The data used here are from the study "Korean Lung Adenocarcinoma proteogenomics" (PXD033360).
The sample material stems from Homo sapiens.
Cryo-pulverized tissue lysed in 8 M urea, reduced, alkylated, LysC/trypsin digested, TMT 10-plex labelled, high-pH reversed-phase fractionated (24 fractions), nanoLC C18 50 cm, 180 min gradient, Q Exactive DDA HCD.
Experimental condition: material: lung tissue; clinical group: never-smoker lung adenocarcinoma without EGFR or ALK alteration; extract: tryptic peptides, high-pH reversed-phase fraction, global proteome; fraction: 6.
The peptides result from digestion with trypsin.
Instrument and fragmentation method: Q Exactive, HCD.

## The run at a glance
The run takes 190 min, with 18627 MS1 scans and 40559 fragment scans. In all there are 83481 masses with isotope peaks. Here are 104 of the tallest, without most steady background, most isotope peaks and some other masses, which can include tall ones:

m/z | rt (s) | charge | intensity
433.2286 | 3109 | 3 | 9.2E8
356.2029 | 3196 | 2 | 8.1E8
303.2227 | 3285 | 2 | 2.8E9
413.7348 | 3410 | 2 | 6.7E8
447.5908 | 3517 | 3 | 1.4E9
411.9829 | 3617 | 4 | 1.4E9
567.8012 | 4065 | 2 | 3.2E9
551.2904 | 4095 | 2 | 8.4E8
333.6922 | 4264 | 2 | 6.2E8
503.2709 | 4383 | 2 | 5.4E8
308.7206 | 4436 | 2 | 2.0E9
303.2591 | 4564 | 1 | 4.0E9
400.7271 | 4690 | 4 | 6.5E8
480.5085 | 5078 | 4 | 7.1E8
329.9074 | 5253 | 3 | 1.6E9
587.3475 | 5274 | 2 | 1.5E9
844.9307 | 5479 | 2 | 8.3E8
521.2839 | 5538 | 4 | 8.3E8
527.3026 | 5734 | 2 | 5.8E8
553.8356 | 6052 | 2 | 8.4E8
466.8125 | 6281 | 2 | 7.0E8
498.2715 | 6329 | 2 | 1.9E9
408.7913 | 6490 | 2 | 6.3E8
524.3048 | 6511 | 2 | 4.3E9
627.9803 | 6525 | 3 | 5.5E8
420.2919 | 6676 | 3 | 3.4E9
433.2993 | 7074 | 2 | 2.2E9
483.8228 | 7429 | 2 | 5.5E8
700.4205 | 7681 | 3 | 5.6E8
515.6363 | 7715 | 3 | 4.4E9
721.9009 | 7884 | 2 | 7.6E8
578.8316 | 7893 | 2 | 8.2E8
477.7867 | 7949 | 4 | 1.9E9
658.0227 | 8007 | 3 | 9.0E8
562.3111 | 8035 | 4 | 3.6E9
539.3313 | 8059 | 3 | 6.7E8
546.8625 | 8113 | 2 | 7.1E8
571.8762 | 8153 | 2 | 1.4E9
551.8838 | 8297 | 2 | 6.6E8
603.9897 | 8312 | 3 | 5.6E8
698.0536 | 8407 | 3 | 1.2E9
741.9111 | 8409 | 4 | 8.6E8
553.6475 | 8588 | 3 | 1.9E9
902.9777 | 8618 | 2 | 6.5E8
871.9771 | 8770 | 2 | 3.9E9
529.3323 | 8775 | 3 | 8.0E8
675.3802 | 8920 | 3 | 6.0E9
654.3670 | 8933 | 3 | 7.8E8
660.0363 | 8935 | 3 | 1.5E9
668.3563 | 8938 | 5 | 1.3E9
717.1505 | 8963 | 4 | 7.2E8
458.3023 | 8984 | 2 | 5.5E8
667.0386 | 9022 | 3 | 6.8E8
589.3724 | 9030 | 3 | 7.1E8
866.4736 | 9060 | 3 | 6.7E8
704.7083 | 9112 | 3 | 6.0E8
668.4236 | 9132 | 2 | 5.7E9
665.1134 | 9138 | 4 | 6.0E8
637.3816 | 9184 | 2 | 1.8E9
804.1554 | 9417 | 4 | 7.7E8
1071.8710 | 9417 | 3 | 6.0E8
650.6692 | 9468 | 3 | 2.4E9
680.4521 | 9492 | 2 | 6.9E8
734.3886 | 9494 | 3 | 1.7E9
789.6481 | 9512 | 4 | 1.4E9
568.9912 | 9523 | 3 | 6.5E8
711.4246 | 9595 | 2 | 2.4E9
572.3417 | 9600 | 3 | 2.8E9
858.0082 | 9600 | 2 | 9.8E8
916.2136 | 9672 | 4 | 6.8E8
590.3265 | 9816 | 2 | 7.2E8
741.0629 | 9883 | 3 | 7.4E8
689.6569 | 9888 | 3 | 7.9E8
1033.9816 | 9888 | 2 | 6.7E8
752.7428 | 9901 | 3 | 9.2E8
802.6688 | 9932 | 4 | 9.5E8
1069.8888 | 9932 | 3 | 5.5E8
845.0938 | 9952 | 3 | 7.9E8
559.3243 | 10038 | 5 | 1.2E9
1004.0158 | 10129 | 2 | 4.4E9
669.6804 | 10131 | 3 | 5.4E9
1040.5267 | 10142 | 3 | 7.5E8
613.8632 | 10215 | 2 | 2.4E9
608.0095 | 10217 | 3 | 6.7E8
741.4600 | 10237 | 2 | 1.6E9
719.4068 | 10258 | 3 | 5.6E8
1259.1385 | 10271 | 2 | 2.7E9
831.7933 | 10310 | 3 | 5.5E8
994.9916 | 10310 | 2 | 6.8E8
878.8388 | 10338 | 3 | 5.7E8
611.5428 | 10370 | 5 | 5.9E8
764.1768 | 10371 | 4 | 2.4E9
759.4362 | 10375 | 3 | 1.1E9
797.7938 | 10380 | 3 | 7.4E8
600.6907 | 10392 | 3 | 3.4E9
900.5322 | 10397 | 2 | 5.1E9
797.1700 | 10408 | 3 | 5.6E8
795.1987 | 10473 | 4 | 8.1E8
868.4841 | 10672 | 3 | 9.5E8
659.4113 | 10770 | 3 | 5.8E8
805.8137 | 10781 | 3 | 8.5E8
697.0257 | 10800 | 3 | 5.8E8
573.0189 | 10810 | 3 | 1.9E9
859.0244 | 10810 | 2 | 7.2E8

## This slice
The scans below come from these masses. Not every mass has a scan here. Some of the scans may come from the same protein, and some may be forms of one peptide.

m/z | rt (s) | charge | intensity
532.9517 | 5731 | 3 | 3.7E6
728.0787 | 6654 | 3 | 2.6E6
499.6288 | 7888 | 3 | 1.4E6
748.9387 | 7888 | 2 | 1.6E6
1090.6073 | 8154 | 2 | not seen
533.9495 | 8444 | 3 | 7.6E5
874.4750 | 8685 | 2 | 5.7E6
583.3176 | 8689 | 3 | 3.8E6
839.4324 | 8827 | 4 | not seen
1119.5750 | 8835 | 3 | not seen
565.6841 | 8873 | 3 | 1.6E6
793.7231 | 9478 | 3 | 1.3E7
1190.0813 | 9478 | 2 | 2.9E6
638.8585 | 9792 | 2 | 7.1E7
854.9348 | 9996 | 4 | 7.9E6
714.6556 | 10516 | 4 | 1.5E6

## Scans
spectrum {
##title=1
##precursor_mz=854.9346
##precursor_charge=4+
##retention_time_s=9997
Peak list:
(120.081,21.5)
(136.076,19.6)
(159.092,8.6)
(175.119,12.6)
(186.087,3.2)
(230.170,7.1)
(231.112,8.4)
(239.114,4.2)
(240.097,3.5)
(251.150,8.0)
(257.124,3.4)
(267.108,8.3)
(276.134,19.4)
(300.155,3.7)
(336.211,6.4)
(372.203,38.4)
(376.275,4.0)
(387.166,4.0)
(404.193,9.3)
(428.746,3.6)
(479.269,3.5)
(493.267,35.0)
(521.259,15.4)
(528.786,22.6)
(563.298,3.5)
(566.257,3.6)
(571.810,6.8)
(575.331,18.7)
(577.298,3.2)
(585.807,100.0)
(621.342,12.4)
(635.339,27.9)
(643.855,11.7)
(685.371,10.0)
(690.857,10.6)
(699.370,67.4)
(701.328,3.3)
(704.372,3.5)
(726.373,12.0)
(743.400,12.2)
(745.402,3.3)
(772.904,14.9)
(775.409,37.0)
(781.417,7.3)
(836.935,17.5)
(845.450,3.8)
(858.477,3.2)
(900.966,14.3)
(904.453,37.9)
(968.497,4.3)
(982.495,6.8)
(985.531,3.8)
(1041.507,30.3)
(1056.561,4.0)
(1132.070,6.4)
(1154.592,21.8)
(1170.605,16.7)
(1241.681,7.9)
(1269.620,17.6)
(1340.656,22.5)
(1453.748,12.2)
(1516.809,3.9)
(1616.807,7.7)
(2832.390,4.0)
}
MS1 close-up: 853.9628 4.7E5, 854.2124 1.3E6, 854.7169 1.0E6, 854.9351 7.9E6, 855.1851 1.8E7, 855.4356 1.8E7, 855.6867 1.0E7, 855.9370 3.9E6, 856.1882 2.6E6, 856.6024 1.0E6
Peak labels: 120.081 imm F | 136.076 imm Y | 159.092 imm W | 175.119 y1 | 186.087 internal-AN | 230.170 tag ion | 239.114 internal-HE-CO | 251.150 internal-LH | 257.124 internal-QQ | 267.108 internal-HE | 276.134 internal-QF | 300.155 internal-LAD | 372.203 b4 2+ | 404.193 internal-QFQ | 428.746 b5 2+ | 493.267 b6 2+ | 521.259 y8 2+ | 528.786 b7 2+ | 575.331 y4 | 577.298 b8-NH3 2+ | 585.807 b8 2+ | 635.339 b9 2+ | 690.857 b10-NH3 2+ | 699.370 b10 2+ | 704.372 y5 | 726.373 b4-NH3 | 743.400 b4 | 772.904 b11 2+ | 775.409 y6 | 836.935 b12 2+ | 900.966 b13 2+ | 904.453 y7 | 968.497 b6-NH3 | 982.495 b14 2+ | 985.531 b6 | 1041.507 y8 | 1056.561 b7 | 1132.070 b17 2+ | 1154.592 y9 | 1170.605 b8 | 1269.620 y10 | 1340.656 y11 | 1453.748 y12 | 1616.807 y13
Potential peptides: {"[TMT6plex]-RQNDLEANVQFQQYLADLHEAETWIR": 0.99}

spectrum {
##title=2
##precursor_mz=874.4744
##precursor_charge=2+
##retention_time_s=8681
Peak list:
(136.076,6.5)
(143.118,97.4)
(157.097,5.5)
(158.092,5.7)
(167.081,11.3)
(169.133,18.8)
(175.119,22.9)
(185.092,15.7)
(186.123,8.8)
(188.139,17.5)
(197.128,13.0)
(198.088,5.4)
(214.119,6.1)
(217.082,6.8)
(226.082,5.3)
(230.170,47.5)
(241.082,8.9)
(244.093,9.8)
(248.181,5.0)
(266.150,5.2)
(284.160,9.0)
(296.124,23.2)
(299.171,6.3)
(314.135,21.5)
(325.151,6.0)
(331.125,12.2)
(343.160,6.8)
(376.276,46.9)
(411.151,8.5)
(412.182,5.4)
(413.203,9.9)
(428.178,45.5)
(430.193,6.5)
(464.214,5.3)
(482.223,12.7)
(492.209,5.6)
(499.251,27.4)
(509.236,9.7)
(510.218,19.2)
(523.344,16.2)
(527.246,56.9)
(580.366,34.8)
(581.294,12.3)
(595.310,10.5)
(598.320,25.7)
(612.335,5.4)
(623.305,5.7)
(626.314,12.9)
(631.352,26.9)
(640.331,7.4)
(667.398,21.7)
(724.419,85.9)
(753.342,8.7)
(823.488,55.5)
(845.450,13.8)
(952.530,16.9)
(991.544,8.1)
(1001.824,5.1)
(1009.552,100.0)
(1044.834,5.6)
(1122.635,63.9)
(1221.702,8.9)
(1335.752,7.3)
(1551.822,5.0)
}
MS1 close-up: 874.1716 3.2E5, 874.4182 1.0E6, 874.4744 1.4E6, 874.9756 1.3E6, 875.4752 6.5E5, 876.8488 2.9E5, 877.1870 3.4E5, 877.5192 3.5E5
Peak labels: 157.097 internal-VG | 167.081 internal-PS-H2O | 169.133 a2 | 185.092 internal-PS | 186.123 internal-NV-CO | 197.128 b2 | 214.119 internal-NV | 217.082 internal-SE | 226.082 internal-EN-H2O | 230.170 tag ion | 244.093 internal-EN | 266.150 b3-H2O | 284.160 b3 | 296.124 internal-PSE-H2O | 314.135 internal-PSE | 325.151 internal-ENV-H2O | 331.125 internal-SEN | 343.160 internal-ENV | 376.276 y1 | 413.203 b4 | 428.178 internal-PSEN | 430.193 internal-SENV | 499.251 a5 | 509.236 b5-H2O | 510.218 b5-NH3 | 523.344 y2 | 527.246 b5 | 580.366 y3 | 598.320 a6 | 626.314 b6 | 640.331 internal-PSENVL | 667.398 y4 | 724.419 y5 | 823.488 y6 | 952.530 y7 | 991.544 y8-H2O | 1009.552 y8 | 1122.635 y9 | 1221.702 y10 | 1335.752 y11 | 1551.822 y13
Potential peptides: {"VPSENVLGEVGSGFK[TMT6plex]": 0.99}

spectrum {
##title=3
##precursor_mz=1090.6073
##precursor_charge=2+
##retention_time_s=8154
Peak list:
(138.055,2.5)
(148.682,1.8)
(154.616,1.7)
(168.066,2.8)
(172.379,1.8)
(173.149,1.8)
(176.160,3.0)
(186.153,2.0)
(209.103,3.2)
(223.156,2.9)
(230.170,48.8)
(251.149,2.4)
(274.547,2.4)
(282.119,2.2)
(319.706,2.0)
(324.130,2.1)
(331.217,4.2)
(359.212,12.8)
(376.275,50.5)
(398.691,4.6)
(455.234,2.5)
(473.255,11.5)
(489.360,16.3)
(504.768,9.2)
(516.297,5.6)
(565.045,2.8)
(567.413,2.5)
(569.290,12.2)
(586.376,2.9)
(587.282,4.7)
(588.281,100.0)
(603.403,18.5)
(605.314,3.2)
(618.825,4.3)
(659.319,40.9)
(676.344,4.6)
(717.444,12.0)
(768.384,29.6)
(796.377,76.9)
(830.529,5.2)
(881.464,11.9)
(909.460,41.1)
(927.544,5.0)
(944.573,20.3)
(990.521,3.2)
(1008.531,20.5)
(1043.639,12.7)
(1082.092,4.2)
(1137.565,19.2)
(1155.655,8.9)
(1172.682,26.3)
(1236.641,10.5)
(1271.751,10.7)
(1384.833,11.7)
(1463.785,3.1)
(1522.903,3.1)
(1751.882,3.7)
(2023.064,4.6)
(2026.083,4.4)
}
Peak labels: 209.103 internal-AH | 223.156 internal-HL-CO | 230.170 tag ion | 251.149 internal-HL | 324.130 internal-DAH | 331.217 a1 | 359.212 b1 | 376.275 y1 | 473.255 b2 | 489.360 y2 | 504.768 b7 2+ | 569.290 b8 2+ | 586.376 y3-NH3 | 588.281 b3 | 603.403 y3 | 618.825 b9 2+ | 659.319 b4 | 717.444 y4 | 768.384 a5 | 796.377 b5 | 830.529 y5 | 881.464 a6 | 909.460 b6 | 927.544 y6-NH3 | 944.573 y6 | 990.521 b7-H2O | 1008.531 b7 | 1043.639 y7 | 1082.092 precursor-NH3 2+ | 1137.565 b8 | 1155.655 y8-NH3 | 1172.682 y8 | 1236.641 b9 | 1271.751 y9 | 1384.833 y10
Potential peptides: {"[TMT6plex]-ENDAHLVEVNLNNIK[TMT6plex]": 0.99}

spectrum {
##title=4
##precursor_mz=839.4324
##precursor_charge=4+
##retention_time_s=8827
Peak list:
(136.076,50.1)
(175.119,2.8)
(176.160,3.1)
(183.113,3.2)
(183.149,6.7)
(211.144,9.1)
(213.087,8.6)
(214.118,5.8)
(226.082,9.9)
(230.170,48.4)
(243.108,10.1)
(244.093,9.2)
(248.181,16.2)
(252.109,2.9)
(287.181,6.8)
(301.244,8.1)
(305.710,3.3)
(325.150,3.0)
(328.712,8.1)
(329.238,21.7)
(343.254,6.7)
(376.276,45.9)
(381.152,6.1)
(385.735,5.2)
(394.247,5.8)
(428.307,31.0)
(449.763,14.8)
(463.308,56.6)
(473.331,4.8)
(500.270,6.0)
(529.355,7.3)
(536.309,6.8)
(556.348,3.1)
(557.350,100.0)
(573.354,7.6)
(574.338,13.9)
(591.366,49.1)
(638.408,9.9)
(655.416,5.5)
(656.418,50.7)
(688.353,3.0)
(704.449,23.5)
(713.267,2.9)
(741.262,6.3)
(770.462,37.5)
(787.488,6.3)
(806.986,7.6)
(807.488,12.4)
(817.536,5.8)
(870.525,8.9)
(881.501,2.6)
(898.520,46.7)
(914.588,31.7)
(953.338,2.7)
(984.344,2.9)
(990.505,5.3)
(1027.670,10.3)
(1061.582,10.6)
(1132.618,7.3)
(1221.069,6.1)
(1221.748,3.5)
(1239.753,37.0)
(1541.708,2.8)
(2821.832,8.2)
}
Peak labels: 136.076 imm Y | 183.149 internal-LP-CO | 211.144 internal-LP | 213.087 internal-PD | 214.118 internal-VN | 226.082 internal-NE-H2O | 230.170 tag ion | 243.108 internal-NQ | 244.093 internal-NE | 252.109 internal-NH | 287.181 y3-H2O 2+ | 301.244 a1 | 329.238 b1 | 376.276 y1 | 381.152 internal-ENH | 428.307 b2 | 463.308 y2 | 529.355 a3 | 536.309 internal-PDLPL | 557.350 b3 | 573.354 y3-H2O | 574.338 y3-NH3 | 591.366 y3 | 638.408 b4-H2O | 656.418 b4 | 704.449 y4 | 770.462 b5 | 817.536 y5 | 870.525 a6 | 881.501 b6-NH3 | 898.520 b6 | 914.588 y6 | 990.505 y15 2+ | 1027.670 y7 | 1061.582 b7 | 1132.618 b8 | 1221.069 b19 2+ | 1221.748 y9-H2O | 1239.753 y9
Potential peptides: {"[TMT6plex]-VVEVNQYANEC[Carbamidomethyl]AEENHPDLPLIQSK[TMT6plex]": 0.99}

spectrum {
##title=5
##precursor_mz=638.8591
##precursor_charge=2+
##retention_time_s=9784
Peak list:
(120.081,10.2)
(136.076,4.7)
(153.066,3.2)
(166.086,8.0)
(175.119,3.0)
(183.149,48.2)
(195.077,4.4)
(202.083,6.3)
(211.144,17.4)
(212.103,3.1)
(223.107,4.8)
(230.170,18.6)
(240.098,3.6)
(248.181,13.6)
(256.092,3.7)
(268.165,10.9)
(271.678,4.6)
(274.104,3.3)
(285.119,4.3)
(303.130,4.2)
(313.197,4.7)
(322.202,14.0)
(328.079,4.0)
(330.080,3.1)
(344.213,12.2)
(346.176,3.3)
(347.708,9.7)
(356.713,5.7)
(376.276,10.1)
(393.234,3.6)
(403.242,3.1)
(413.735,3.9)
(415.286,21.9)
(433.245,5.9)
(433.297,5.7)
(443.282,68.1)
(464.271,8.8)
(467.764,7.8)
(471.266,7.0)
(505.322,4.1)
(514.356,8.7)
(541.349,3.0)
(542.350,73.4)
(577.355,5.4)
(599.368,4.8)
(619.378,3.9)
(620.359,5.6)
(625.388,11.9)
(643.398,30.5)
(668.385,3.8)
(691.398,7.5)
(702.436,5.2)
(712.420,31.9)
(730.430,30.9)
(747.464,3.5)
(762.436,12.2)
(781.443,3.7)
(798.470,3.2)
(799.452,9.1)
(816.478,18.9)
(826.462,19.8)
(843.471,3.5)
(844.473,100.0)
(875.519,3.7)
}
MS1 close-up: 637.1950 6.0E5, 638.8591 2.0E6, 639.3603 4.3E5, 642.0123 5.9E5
Peak labels: 120.081 imm F | 166.086 y1 | 183.149 internal-PL-CO | 202.083 internal-SN | 211.144 internal-PL | 212.103 internal-NP | 223.107 y2 | 230.170 tag ion | 268.165 internal-PLG | 285.119 internal-TSN-H2O | 303.130 internal-TSN | 344.213 b2 | 415.286 a3 | 433.245 y4 | 443.282 b3 | 514.356 a4 | 542.350 b4 | 625.388 b5-H2O | 643.398 b5 | 702.436 a6 | 712.420 b6-H2O | 730.430 b6 | 816.478 a7 | 826.462 b7-H2O | 844.473 b7
Potential peptides: {"[TMT6plex]-GGVVTSNPLGF": 0.99}

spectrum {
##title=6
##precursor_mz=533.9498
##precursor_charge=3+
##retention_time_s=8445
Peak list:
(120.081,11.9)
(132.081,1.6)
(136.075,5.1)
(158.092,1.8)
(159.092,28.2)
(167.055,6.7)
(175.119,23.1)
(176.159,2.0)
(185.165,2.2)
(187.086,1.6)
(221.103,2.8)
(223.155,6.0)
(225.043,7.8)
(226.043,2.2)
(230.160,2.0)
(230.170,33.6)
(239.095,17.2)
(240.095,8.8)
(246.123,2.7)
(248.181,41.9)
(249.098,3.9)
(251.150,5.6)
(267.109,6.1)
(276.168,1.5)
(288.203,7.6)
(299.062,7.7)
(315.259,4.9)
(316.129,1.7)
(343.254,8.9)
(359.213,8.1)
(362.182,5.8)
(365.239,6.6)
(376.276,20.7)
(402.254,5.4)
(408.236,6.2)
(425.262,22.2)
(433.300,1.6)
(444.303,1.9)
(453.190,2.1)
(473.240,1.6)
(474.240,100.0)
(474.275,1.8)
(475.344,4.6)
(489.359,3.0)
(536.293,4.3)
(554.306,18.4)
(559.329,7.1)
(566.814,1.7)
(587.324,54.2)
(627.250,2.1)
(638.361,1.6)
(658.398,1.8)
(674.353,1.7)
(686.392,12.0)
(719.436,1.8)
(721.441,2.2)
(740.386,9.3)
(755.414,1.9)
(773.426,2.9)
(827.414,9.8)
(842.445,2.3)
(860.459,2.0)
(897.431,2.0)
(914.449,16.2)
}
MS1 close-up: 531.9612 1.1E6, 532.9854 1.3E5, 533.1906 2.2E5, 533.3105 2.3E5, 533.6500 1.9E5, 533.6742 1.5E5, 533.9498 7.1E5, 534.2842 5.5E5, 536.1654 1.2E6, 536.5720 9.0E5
Peak labels: 158.092 y1-NH3 | 159.092 imm W | 175.119 y1 | 223.155 internal-HI-CO | 230.170 tag ion | 249.098 internal-EH-H2O | 251.150 internal-HI | 267.109 internal-EH | 288.203 y2 | 316.129 internal-WE | 359.213 b1 | 362.182 y5-NH3 2+ | 408.236 y3-NH3 | 425.262 y3 | 453.190 internal-WEH | 474.240 b2 | 536.293 y4-H2O | 554.306 y4 | 559.329 a3 | 587.324 b3 | 658.398 a4 | 686.392 b4 | 740.386 y5 | 755.414 b5-H2O | 773.426 b5 | 827.414 y6 | 842.445 b6-H2O | 860.459 b6 | 914.449 y7
Potential peptides: {"[TMT6plex]-EDLVSSWEHIR": 0.99}

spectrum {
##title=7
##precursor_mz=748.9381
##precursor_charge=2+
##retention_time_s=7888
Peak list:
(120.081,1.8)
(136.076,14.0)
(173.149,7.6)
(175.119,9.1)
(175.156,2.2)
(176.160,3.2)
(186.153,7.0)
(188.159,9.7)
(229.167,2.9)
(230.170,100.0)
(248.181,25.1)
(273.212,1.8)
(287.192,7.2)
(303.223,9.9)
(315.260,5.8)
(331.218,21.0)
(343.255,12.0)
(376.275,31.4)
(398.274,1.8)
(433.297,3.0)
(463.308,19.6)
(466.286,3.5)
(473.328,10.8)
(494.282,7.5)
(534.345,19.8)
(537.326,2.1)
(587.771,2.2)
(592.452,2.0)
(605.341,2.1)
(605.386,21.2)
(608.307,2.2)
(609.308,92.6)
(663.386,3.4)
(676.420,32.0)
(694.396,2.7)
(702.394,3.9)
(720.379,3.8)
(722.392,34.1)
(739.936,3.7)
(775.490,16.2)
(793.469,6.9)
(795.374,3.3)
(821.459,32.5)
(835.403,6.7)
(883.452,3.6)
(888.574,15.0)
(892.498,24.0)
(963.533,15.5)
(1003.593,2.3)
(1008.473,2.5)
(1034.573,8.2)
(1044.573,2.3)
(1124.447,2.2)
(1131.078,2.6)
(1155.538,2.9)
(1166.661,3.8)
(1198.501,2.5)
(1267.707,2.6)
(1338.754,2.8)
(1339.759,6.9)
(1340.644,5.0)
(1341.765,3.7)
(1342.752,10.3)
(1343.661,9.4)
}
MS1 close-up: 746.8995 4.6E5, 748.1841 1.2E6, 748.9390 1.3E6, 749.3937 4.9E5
Peak labels: 136.076 imm Y | 230.170 tag ion | 303.223 a1 | 331.218 b1 | 376.275 y1 | 463.308 y2 | 466.286 a2 | 494.282 b2 | 534.345 y3 | 605.386 y4 | 609.308 b3 | 676.420 y5 | 694.396 a4 | 722.392 b4 | 739.936 precursor-H2O 2+ | 775.490 y6 | 793.469 a5 | 821.459 b5 | 888.574 y7 | 892.498 b6 | 963.533 b7 | 1003.593 y8 | 1034.573 b8 | 1166.661 y9
Potential peptides: {"[TMT6plex]-TYDLVAAASK[TMT6plex]": 0.99}
Likely also present: [TMT6plex]-LFDDDETGK[TMT6plex], charge 2, m/z 749.39; its peaks: 433.297 y2 | 663.386 y4 | 720.379 b4 | 835.403 b5 | 1008.473 y7 | 1155.538 y8

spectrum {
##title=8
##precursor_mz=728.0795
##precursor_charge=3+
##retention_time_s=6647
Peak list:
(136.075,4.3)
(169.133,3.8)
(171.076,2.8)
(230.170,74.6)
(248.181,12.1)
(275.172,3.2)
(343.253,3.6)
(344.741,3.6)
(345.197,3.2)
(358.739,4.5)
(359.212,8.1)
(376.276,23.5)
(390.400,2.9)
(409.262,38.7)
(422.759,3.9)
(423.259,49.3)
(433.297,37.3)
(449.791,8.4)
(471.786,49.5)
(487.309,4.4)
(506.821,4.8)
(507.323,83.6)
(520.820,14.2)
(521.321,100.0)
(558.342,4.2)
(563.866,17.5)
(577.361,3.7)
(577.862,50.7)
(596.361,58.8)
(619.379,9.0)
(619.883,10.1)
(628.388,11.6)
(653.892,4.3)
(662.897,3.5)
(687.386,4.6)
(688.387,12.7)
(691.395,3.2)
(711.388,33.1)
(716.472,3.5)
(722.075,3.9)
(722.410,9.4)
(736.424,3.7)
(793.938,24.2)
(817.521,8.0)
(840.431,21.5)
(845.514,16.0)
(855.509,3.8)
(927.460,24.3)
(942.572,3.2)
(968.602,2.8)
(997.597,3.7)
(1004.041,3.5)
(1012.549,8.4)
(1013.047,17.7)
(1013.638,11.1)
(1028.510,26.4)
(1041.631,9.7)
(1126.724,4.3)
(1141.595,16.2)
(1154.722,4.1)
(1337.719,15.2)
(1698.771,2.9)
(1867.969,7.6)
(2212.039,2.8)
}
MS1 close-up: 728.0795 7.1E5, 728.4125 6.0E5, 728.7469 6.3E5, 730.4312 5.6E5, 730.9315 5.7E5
Peak labels: 136.075 imm Y | 230.170 tag ion | 358.739 b2 2+ | 359.212 b1 | 376.276 y1 | 423.259 b3 2+ | 433.297 y2 | 471.786 b4 2+ | 487.309 internal-K[TMT6plex]E | 521.321 b5 2+ | 577.862 b6 2+ | 596.361 y3 | 619.379 b7-H2O 2+ | 619.883 b7-H2O 2+ isotope | 628.388 b7 2+ | 662.897 b8-H2O 2+ | 711.388 y4 | 716.472 b2 | 722.075 precursor-H2O 3+ | 722.410 precursor-NH3 3+ | 736.424 b9 2+ | 793.938 b10 2+ | 817.521 a3 | 840.431 y5 | 845.514 b3 | 927.460 y6 | 942.572 b4 | 1013.638 a5 | 1028.510 y7 | 1041.631 b5 | 1126.724 a6 | 1141.595 y8 | 1154.722 b6 | 1337.719 y10
Potential peptides: {"[TMT6plex]-EK[TMT6plex]EPVLTSEDYGK[TMT6plex]": 0.99}

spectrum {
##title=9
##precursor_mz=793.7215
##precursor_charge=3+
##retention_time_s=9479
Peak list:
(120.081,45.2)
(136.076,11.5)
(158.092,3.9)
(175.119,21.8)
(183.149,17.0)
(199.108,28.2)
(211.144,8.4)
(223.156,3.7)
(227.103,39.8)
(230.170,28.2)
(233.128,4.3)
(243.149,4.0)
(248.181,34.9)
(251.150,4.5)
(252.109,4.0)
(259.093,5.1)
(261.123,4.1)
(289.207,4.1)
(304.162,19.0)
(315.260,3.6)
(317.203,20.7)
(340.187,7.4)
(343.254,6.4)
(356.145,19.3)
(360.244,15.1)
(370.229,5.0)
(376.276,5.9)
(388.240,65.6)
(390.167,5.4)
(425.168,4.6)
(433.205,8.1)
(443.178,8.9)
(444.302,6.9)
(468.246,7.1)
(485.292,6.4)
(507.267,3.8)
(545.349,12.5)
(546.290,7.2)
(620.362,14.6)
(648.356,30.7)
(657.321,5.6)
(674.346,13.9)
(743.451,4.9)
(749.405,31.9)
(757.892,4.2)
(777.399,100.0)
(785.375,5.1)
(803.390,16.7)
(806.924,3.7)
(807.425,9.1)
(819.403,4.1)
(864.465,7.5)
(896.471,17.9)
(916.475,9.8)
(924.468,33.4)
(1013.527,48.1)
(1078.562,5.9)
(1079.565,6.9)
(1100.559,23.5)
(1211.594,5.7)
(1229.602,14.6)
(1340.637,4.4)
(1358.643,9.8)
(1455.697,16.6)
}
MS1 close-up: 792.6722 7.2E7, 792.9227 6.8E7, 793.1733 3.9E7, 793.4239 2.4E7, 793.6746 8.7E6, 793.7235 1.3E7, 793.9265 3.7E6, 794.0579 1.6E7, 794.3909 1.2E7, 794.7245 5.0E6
Peak labels: 120.081 imm F | 136.076 imm Y | 158.092 y1-NH3 | 175.119 y1 | 183.149 internal-PI-CO | 199.108 internal-PE-CO | 211.144 internal-PI | 227.103 internal-PE | 230.170 tag ion | 233.128 internal-PY-CO | 259.093 internal-EE | 261.123 internal-PY | 289.207 a1 | 304.162 y2 | 317.203 b1 | 340.187 internal-PIE | 356.145 internal-PEE | 360.244 a2 | 370.229 b2-H2O | 388.240 b2 | 390.167 internal-PYE | 433.205 y3 | 443.178 internal-PEES | 468.246 internal-PIEQ | 485.292 b3 | 507.267 y8 2+ | 546.290 y4 | 620.362 a4 | 648.356 b4 | 657.321 y5-NH3 | 674.346 y5 | 749.405 a5 | 777.399 b5 | 785.375 y6-H2O | 803.390 y6 | 896.471 a6 | 916.475 y7 | 924.468 b6 | 1013.527 y8 | 1100.559 y9 | 1211.594 y10-H2O | 1229.602 y10 | 1340.637 y11-H2O | 1358.643 y11 | 1455.697 y12
Potential peptides: {"[TMT6plex]-SAPYEFPEESPIEQLEER": 0.99}

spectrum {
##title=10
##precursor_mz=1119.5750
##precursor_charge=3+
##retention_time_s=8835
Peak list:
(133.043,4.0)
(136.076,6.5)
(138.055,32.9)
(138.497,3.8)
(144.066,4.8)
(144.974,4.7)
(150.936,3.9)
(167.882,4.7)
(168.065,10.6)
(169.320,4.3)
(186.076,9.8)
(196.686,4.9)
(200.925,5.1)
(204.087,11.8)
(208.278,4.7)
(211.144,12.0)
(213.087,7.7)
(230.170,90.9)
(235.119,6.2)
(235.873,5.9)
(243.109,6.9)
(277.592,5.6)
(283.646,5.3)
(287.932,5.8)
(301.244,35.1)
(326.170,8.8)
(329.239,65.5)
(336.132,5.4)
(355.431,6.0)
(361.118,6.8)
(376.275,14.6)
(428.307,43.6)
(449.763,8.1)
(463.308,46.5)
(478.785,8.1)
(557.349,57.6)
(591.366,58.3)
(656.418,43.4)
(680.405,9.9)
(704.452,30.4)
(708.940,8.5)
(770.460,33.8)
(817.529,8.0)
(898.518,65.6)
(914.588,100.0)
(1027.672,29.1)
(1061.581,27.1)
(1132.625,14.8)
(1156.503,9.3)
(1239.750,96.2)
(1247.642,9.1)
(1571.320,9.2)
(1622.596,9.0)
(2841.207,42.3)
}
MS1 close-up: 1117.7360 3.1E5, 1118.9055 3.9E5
Peak labels: 133.043 imm C(cam) | 136.076 imm Y | 211.144 internal-LP | 213.087 internal-PD | 230.170 tag ion | 235.119 internal-HP | 243.109 internal-NQ | 301.244 a1 | 326.170 internal-PDL | 329.239 b1 | 361.118 internal-EC[Carbamidomethyl]A | 376.275 y1 | 428.307 b2 | 463.308 y2 | 557.349 b3 | 591.366 y3 | 656.418 b4 | 704.452 y4 | 770.460 b5 | 817.529 y5 | 898.518 b6 | 914.588 y6 | 1027.672 y7 | 1061.581 b7 | 1132.625 b8 | 1239.750 y9
Potential peptides: {"[TMT6plex]-VVEVNQYANEC[Carbamidomethyl]AEENHPDLPLIQSK[TMT6plex] with an M+2 precursor": 0.90, "[TMT6plex]-VVEVNQYAN[Deamidated]EC[Carbamidomethyl]AEENHPDLPLIQSK[TMT6plex] with an M+1 precursor": 0.05}
Either deamidation, or the instrument picked a heavier isotope.

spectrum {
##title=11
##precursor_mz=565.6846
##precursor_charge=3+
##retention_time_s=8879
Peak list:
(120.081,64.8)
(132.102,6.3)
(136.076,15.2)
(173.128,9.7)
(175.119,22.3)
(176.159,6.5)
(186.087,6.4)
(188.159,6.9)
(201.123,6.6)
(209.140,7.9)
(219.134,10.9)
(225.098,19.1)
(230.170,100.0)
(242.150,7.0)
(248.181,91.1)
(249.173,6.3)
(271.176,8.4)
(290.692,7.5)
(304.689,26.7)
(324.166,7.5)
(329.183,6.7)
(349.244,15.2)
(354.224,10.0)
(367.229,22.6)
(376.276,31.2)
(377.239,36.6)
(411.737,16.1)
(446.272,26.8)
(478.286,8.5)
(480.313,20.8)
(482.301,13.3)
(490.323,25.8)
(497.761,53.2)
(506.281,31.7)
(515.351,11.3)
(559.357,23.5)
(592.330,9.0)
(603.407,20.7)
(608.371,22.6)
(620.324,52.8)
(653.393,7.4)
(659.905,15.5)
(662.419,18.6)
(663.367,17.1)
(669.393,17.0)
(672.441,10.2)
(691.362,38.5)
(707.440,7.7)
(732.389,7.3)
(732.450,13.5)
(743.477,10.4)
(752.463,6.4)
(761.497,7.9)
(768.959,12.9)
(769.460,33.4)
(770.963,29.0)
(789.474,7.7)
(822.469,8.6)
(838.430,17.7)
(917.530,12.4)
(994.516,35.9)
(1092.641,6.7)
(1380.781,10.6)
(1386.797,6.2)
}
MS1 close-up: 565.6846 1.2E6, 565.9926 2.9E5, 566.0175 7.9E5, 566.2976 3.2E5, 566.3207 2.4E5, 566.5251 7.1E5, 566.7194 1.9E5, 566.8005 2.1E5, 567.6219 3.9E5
Peak labels: 120.081 imm F | 230.170 tag ion | 349.244 a1 | 376.276 y1 | 377.239 b1 | 482.301 y6 2+ | 490.323 b2 | 515.351 y2-NH3 | 603.407 b3 | 659.905 y9 2+ | 662.419 y3-NH3 | 732.450 b4 | 789.474 b5 | 917.530 b6 | 1092.641 y7
Potential peptides: {"[TMT6plex]-FLLEGQVFRK[TMT6plex]": 0.99}

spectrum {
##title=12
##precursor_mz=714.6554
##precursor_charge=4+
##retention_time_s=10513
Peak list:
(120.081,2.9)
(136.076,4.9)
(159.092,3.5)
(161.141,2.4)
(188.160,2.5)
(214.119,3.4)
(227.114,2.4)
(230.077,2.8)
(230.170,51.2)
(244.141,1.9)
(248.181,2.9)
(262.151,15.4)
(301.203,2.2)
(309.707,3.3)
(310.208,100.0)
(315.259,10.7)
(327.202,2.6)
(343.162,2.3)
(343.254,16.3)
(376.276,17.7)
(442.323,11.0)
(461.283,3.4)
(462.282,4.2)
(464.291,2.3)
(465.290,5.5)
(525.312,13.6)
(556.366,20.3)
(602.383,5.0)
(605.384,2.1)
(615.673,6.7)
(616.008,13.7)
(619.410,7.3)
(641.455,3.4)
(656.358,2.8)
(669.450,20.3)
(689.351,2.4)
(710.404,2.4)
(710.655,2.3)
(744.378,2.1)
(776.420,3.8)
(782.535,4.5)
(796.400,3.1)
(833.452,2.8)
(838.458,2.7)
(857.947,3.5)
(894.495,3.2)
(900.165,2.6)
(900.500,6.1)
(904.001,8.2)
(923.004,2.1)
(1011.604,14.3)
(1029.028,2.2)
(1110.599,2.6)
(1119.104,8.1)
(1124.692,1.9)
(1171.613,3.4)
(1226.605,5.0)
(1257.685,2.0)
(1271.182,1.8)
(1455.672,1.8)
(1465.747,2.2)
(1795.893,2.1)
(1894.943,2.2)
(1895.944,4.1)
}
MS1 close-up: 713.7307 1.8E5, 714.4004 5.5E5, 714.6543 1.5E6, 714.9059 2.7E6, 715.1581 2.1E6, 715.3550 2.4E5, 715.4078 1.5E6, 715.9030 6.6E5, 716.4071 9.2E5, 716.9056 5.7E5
Peak labels: 120.081 imm F | 136.076 imm Y | 214.119 internal-VN | 230.077 internal-ND | 230.170 tag ion | 244.141 internal-SR | 301.203 y3-H2O 2+ | 310.208 y3 2+ | 315.259 a1 | 327.202 internal-VNL | 343.162 internal-LND | 343.254 b1 | 376.276 y1 | 442.323 b2 | 525.312 y7 2+ | 556.366 b3 | 602.383 y3-NH3 | 615.673 y13 3+ | 616.008 y13 3+ isotope | 619.410 y3 | 641.455 a4 | 656.358 y9 2+ | 669.450 b4 | 710.404 precursor-NH3 4+ | 710.655 precursor-NH3 4+ isotope | 776.420 y11-NH3 2+ | 782.535 b5 | 838.458 y19 3+ | 857.947 y12-NH3 2+ | 904.001 b13 2+ | 923.004 y13 2+ | 1011.604 b7 | 1029.028 y15-NH3 2+ | 1110.599 b17-NH3 2+ | 1119.104 b17 2+ | 1124.692 b8
Potential peptides: {"[TMT6plex]-IVNLLNDLYTRFDTLTDSRK[TMT6plex]": 0.99}

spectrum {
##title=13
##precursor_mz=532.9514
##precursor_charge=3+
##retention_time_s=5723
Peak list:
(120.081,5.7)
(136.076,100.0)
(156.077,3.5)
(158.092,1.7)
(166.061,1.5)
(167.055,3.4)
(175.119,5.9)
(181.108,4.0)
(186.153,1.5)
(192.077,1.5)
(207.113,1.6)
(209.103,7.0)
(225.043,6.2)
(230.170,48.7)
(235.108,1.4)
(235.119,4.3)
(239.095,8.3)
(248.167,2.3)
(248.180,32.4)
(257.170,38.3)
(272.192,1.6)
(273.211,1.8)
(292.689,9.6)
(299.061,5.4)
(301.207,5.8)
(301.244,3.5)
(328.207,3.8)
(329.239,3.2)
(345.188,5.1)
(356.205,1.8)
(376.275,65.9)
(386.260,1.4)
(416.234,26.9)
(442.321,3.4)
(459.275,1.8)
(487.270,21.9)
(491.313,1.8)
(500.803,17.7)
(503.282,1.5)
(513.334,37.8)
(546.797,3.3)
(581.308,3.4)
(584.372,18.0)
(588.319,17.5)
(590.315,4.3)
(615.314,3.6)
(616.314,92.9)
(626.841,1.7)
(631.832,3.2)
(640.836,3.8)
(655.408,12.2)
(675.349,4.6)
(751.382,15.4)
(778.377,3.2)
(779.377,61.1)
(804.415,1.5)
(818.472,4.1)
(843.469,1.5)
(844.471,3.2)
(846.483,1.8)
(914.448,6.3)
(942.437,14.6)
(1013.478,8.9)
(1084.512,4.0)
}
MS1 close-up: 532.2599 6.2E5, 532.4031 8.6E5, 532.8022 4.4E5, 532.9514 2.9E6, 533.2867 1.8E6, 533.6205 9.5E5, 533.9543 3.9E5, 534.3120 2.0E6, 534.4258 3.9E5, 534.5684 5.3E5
Peak labels: 136.076 imm Y | 181.108 internal-AH-CO | 207.113 internal-YA-CO | 209.103 internal-AH | 230.170 tag ion | 235.108 internal-YA | 257.170 y2 2+ | 273.211 a1 | 292.689 y3 2+ | 301.207 b1 | 328.207 y4 2+ | 376.275 y1 | 416.234 b2 | 459.275 a3 | 487.270 b3 | 513.334 y2 | 584.372 y3 | 588.319 a4 | 616.314 b4 | 655.408 y4 | 751.382 a5 | 779.377 b5 | 818.472 y5 | 914.448 a6 | 942.437 b6 | 1013.478 b7 | 1084.512 b8
Potential peptides: {"[TMT6plex]-ADAEYYAAHK[TMT6plex]": 0.99}

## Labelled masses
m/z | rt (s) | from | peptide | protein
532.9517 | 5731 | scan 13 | [TMT6plex]-ADAEYYAAHK[TMT6plex] | ERLIN1
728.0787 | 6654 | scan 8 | [TMT6plex]-EK[TMT6plex]EPVLTSEDYGK[TMT6plex] | SPTA1
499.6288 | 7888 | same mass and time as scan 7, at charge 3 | [TMT6plex]-TYDLVAAASK[TMT6plex] | GUCY1B1
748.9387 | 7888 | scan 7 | [TMT6plex]-TYDLVAAASK[TMT6plex] | GUCY1B1
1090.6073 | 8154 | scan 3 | [TMT6plex]-ENDAHLVEVNLNNIK[TMT6plex] | TMOD3
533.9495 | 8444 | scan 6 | [TMT6plex]-EDLVSSWEHIR | SPTA1
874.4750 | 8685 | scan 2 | VPSENVLGEVGSGFK[TMT6plex] | ACADVL
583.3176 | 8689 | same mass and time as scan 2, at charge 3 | VPSENVLGEVGSGFK[TMT6plex] | ACADVL
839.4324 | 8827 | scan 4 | [TMT6plex]-VVEVNQYANEC[Carbamidomethyl]AEENHPDLPLIQSK[TMT6plex] | SPTA1
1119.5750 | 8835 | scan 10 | [TMT6plex]-VVEVNQYANEC[Carbamidomethyl]AEENHPDLPLIQSK[TMT6plex] with an M+2 precursor | SPTA1
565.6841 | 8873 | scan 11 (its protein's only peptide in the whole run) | [TMT6plex]-FLLEGQVFRK[TMT6plex] | DHX37 (rests on one peptide)
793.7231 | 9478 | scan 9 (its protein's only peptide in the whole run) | [TMT6plex]-SAPYEFPEESPIEQLEER | AMPD2 (rests on one peptide)
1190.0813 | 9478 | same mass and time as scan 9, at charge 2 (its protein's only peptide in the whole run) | [TMT6plex]-SAPYEFPEESPIEQLEER | AMPD2 (rests on one peptide)
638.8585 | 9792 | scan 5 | [TMT6plex]-GGVVTSNPLGF | ACADVL
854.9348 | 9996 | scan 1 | [TMT6plex]-RQNDLEANVQFQQYLADLHEAETWIR | SPTA1
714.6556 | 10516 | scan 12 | [TMT6plex]-IVNLLNDLYTRFDTLTDSRK[TMT6plex] | GUCY1B1

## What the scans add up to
- Scans 1, 4, 6, 8 and 10: 4 peptides of Spectrin alpha chain, erythrocytic 1 (SPTA1, P02549). These scans cover residues 214-238, 282-294, 346-356 and 891-916 of its 2419 residues.
- Scans 2 and 5: 2 peptides of Very long-chain specific acyl-CoA dehydrogenase, mitochondrial (ACADVL, P49748). These scans cover residues 317-331 and 645-655 of its 655 residues.
- Scans 7 and 12: 2 peptides of Guanylate cyclase soluble subunit beta-1 (GUCY1B1, Q02153). These scans cover residues 48-57 and 446-465 of its 619 residues.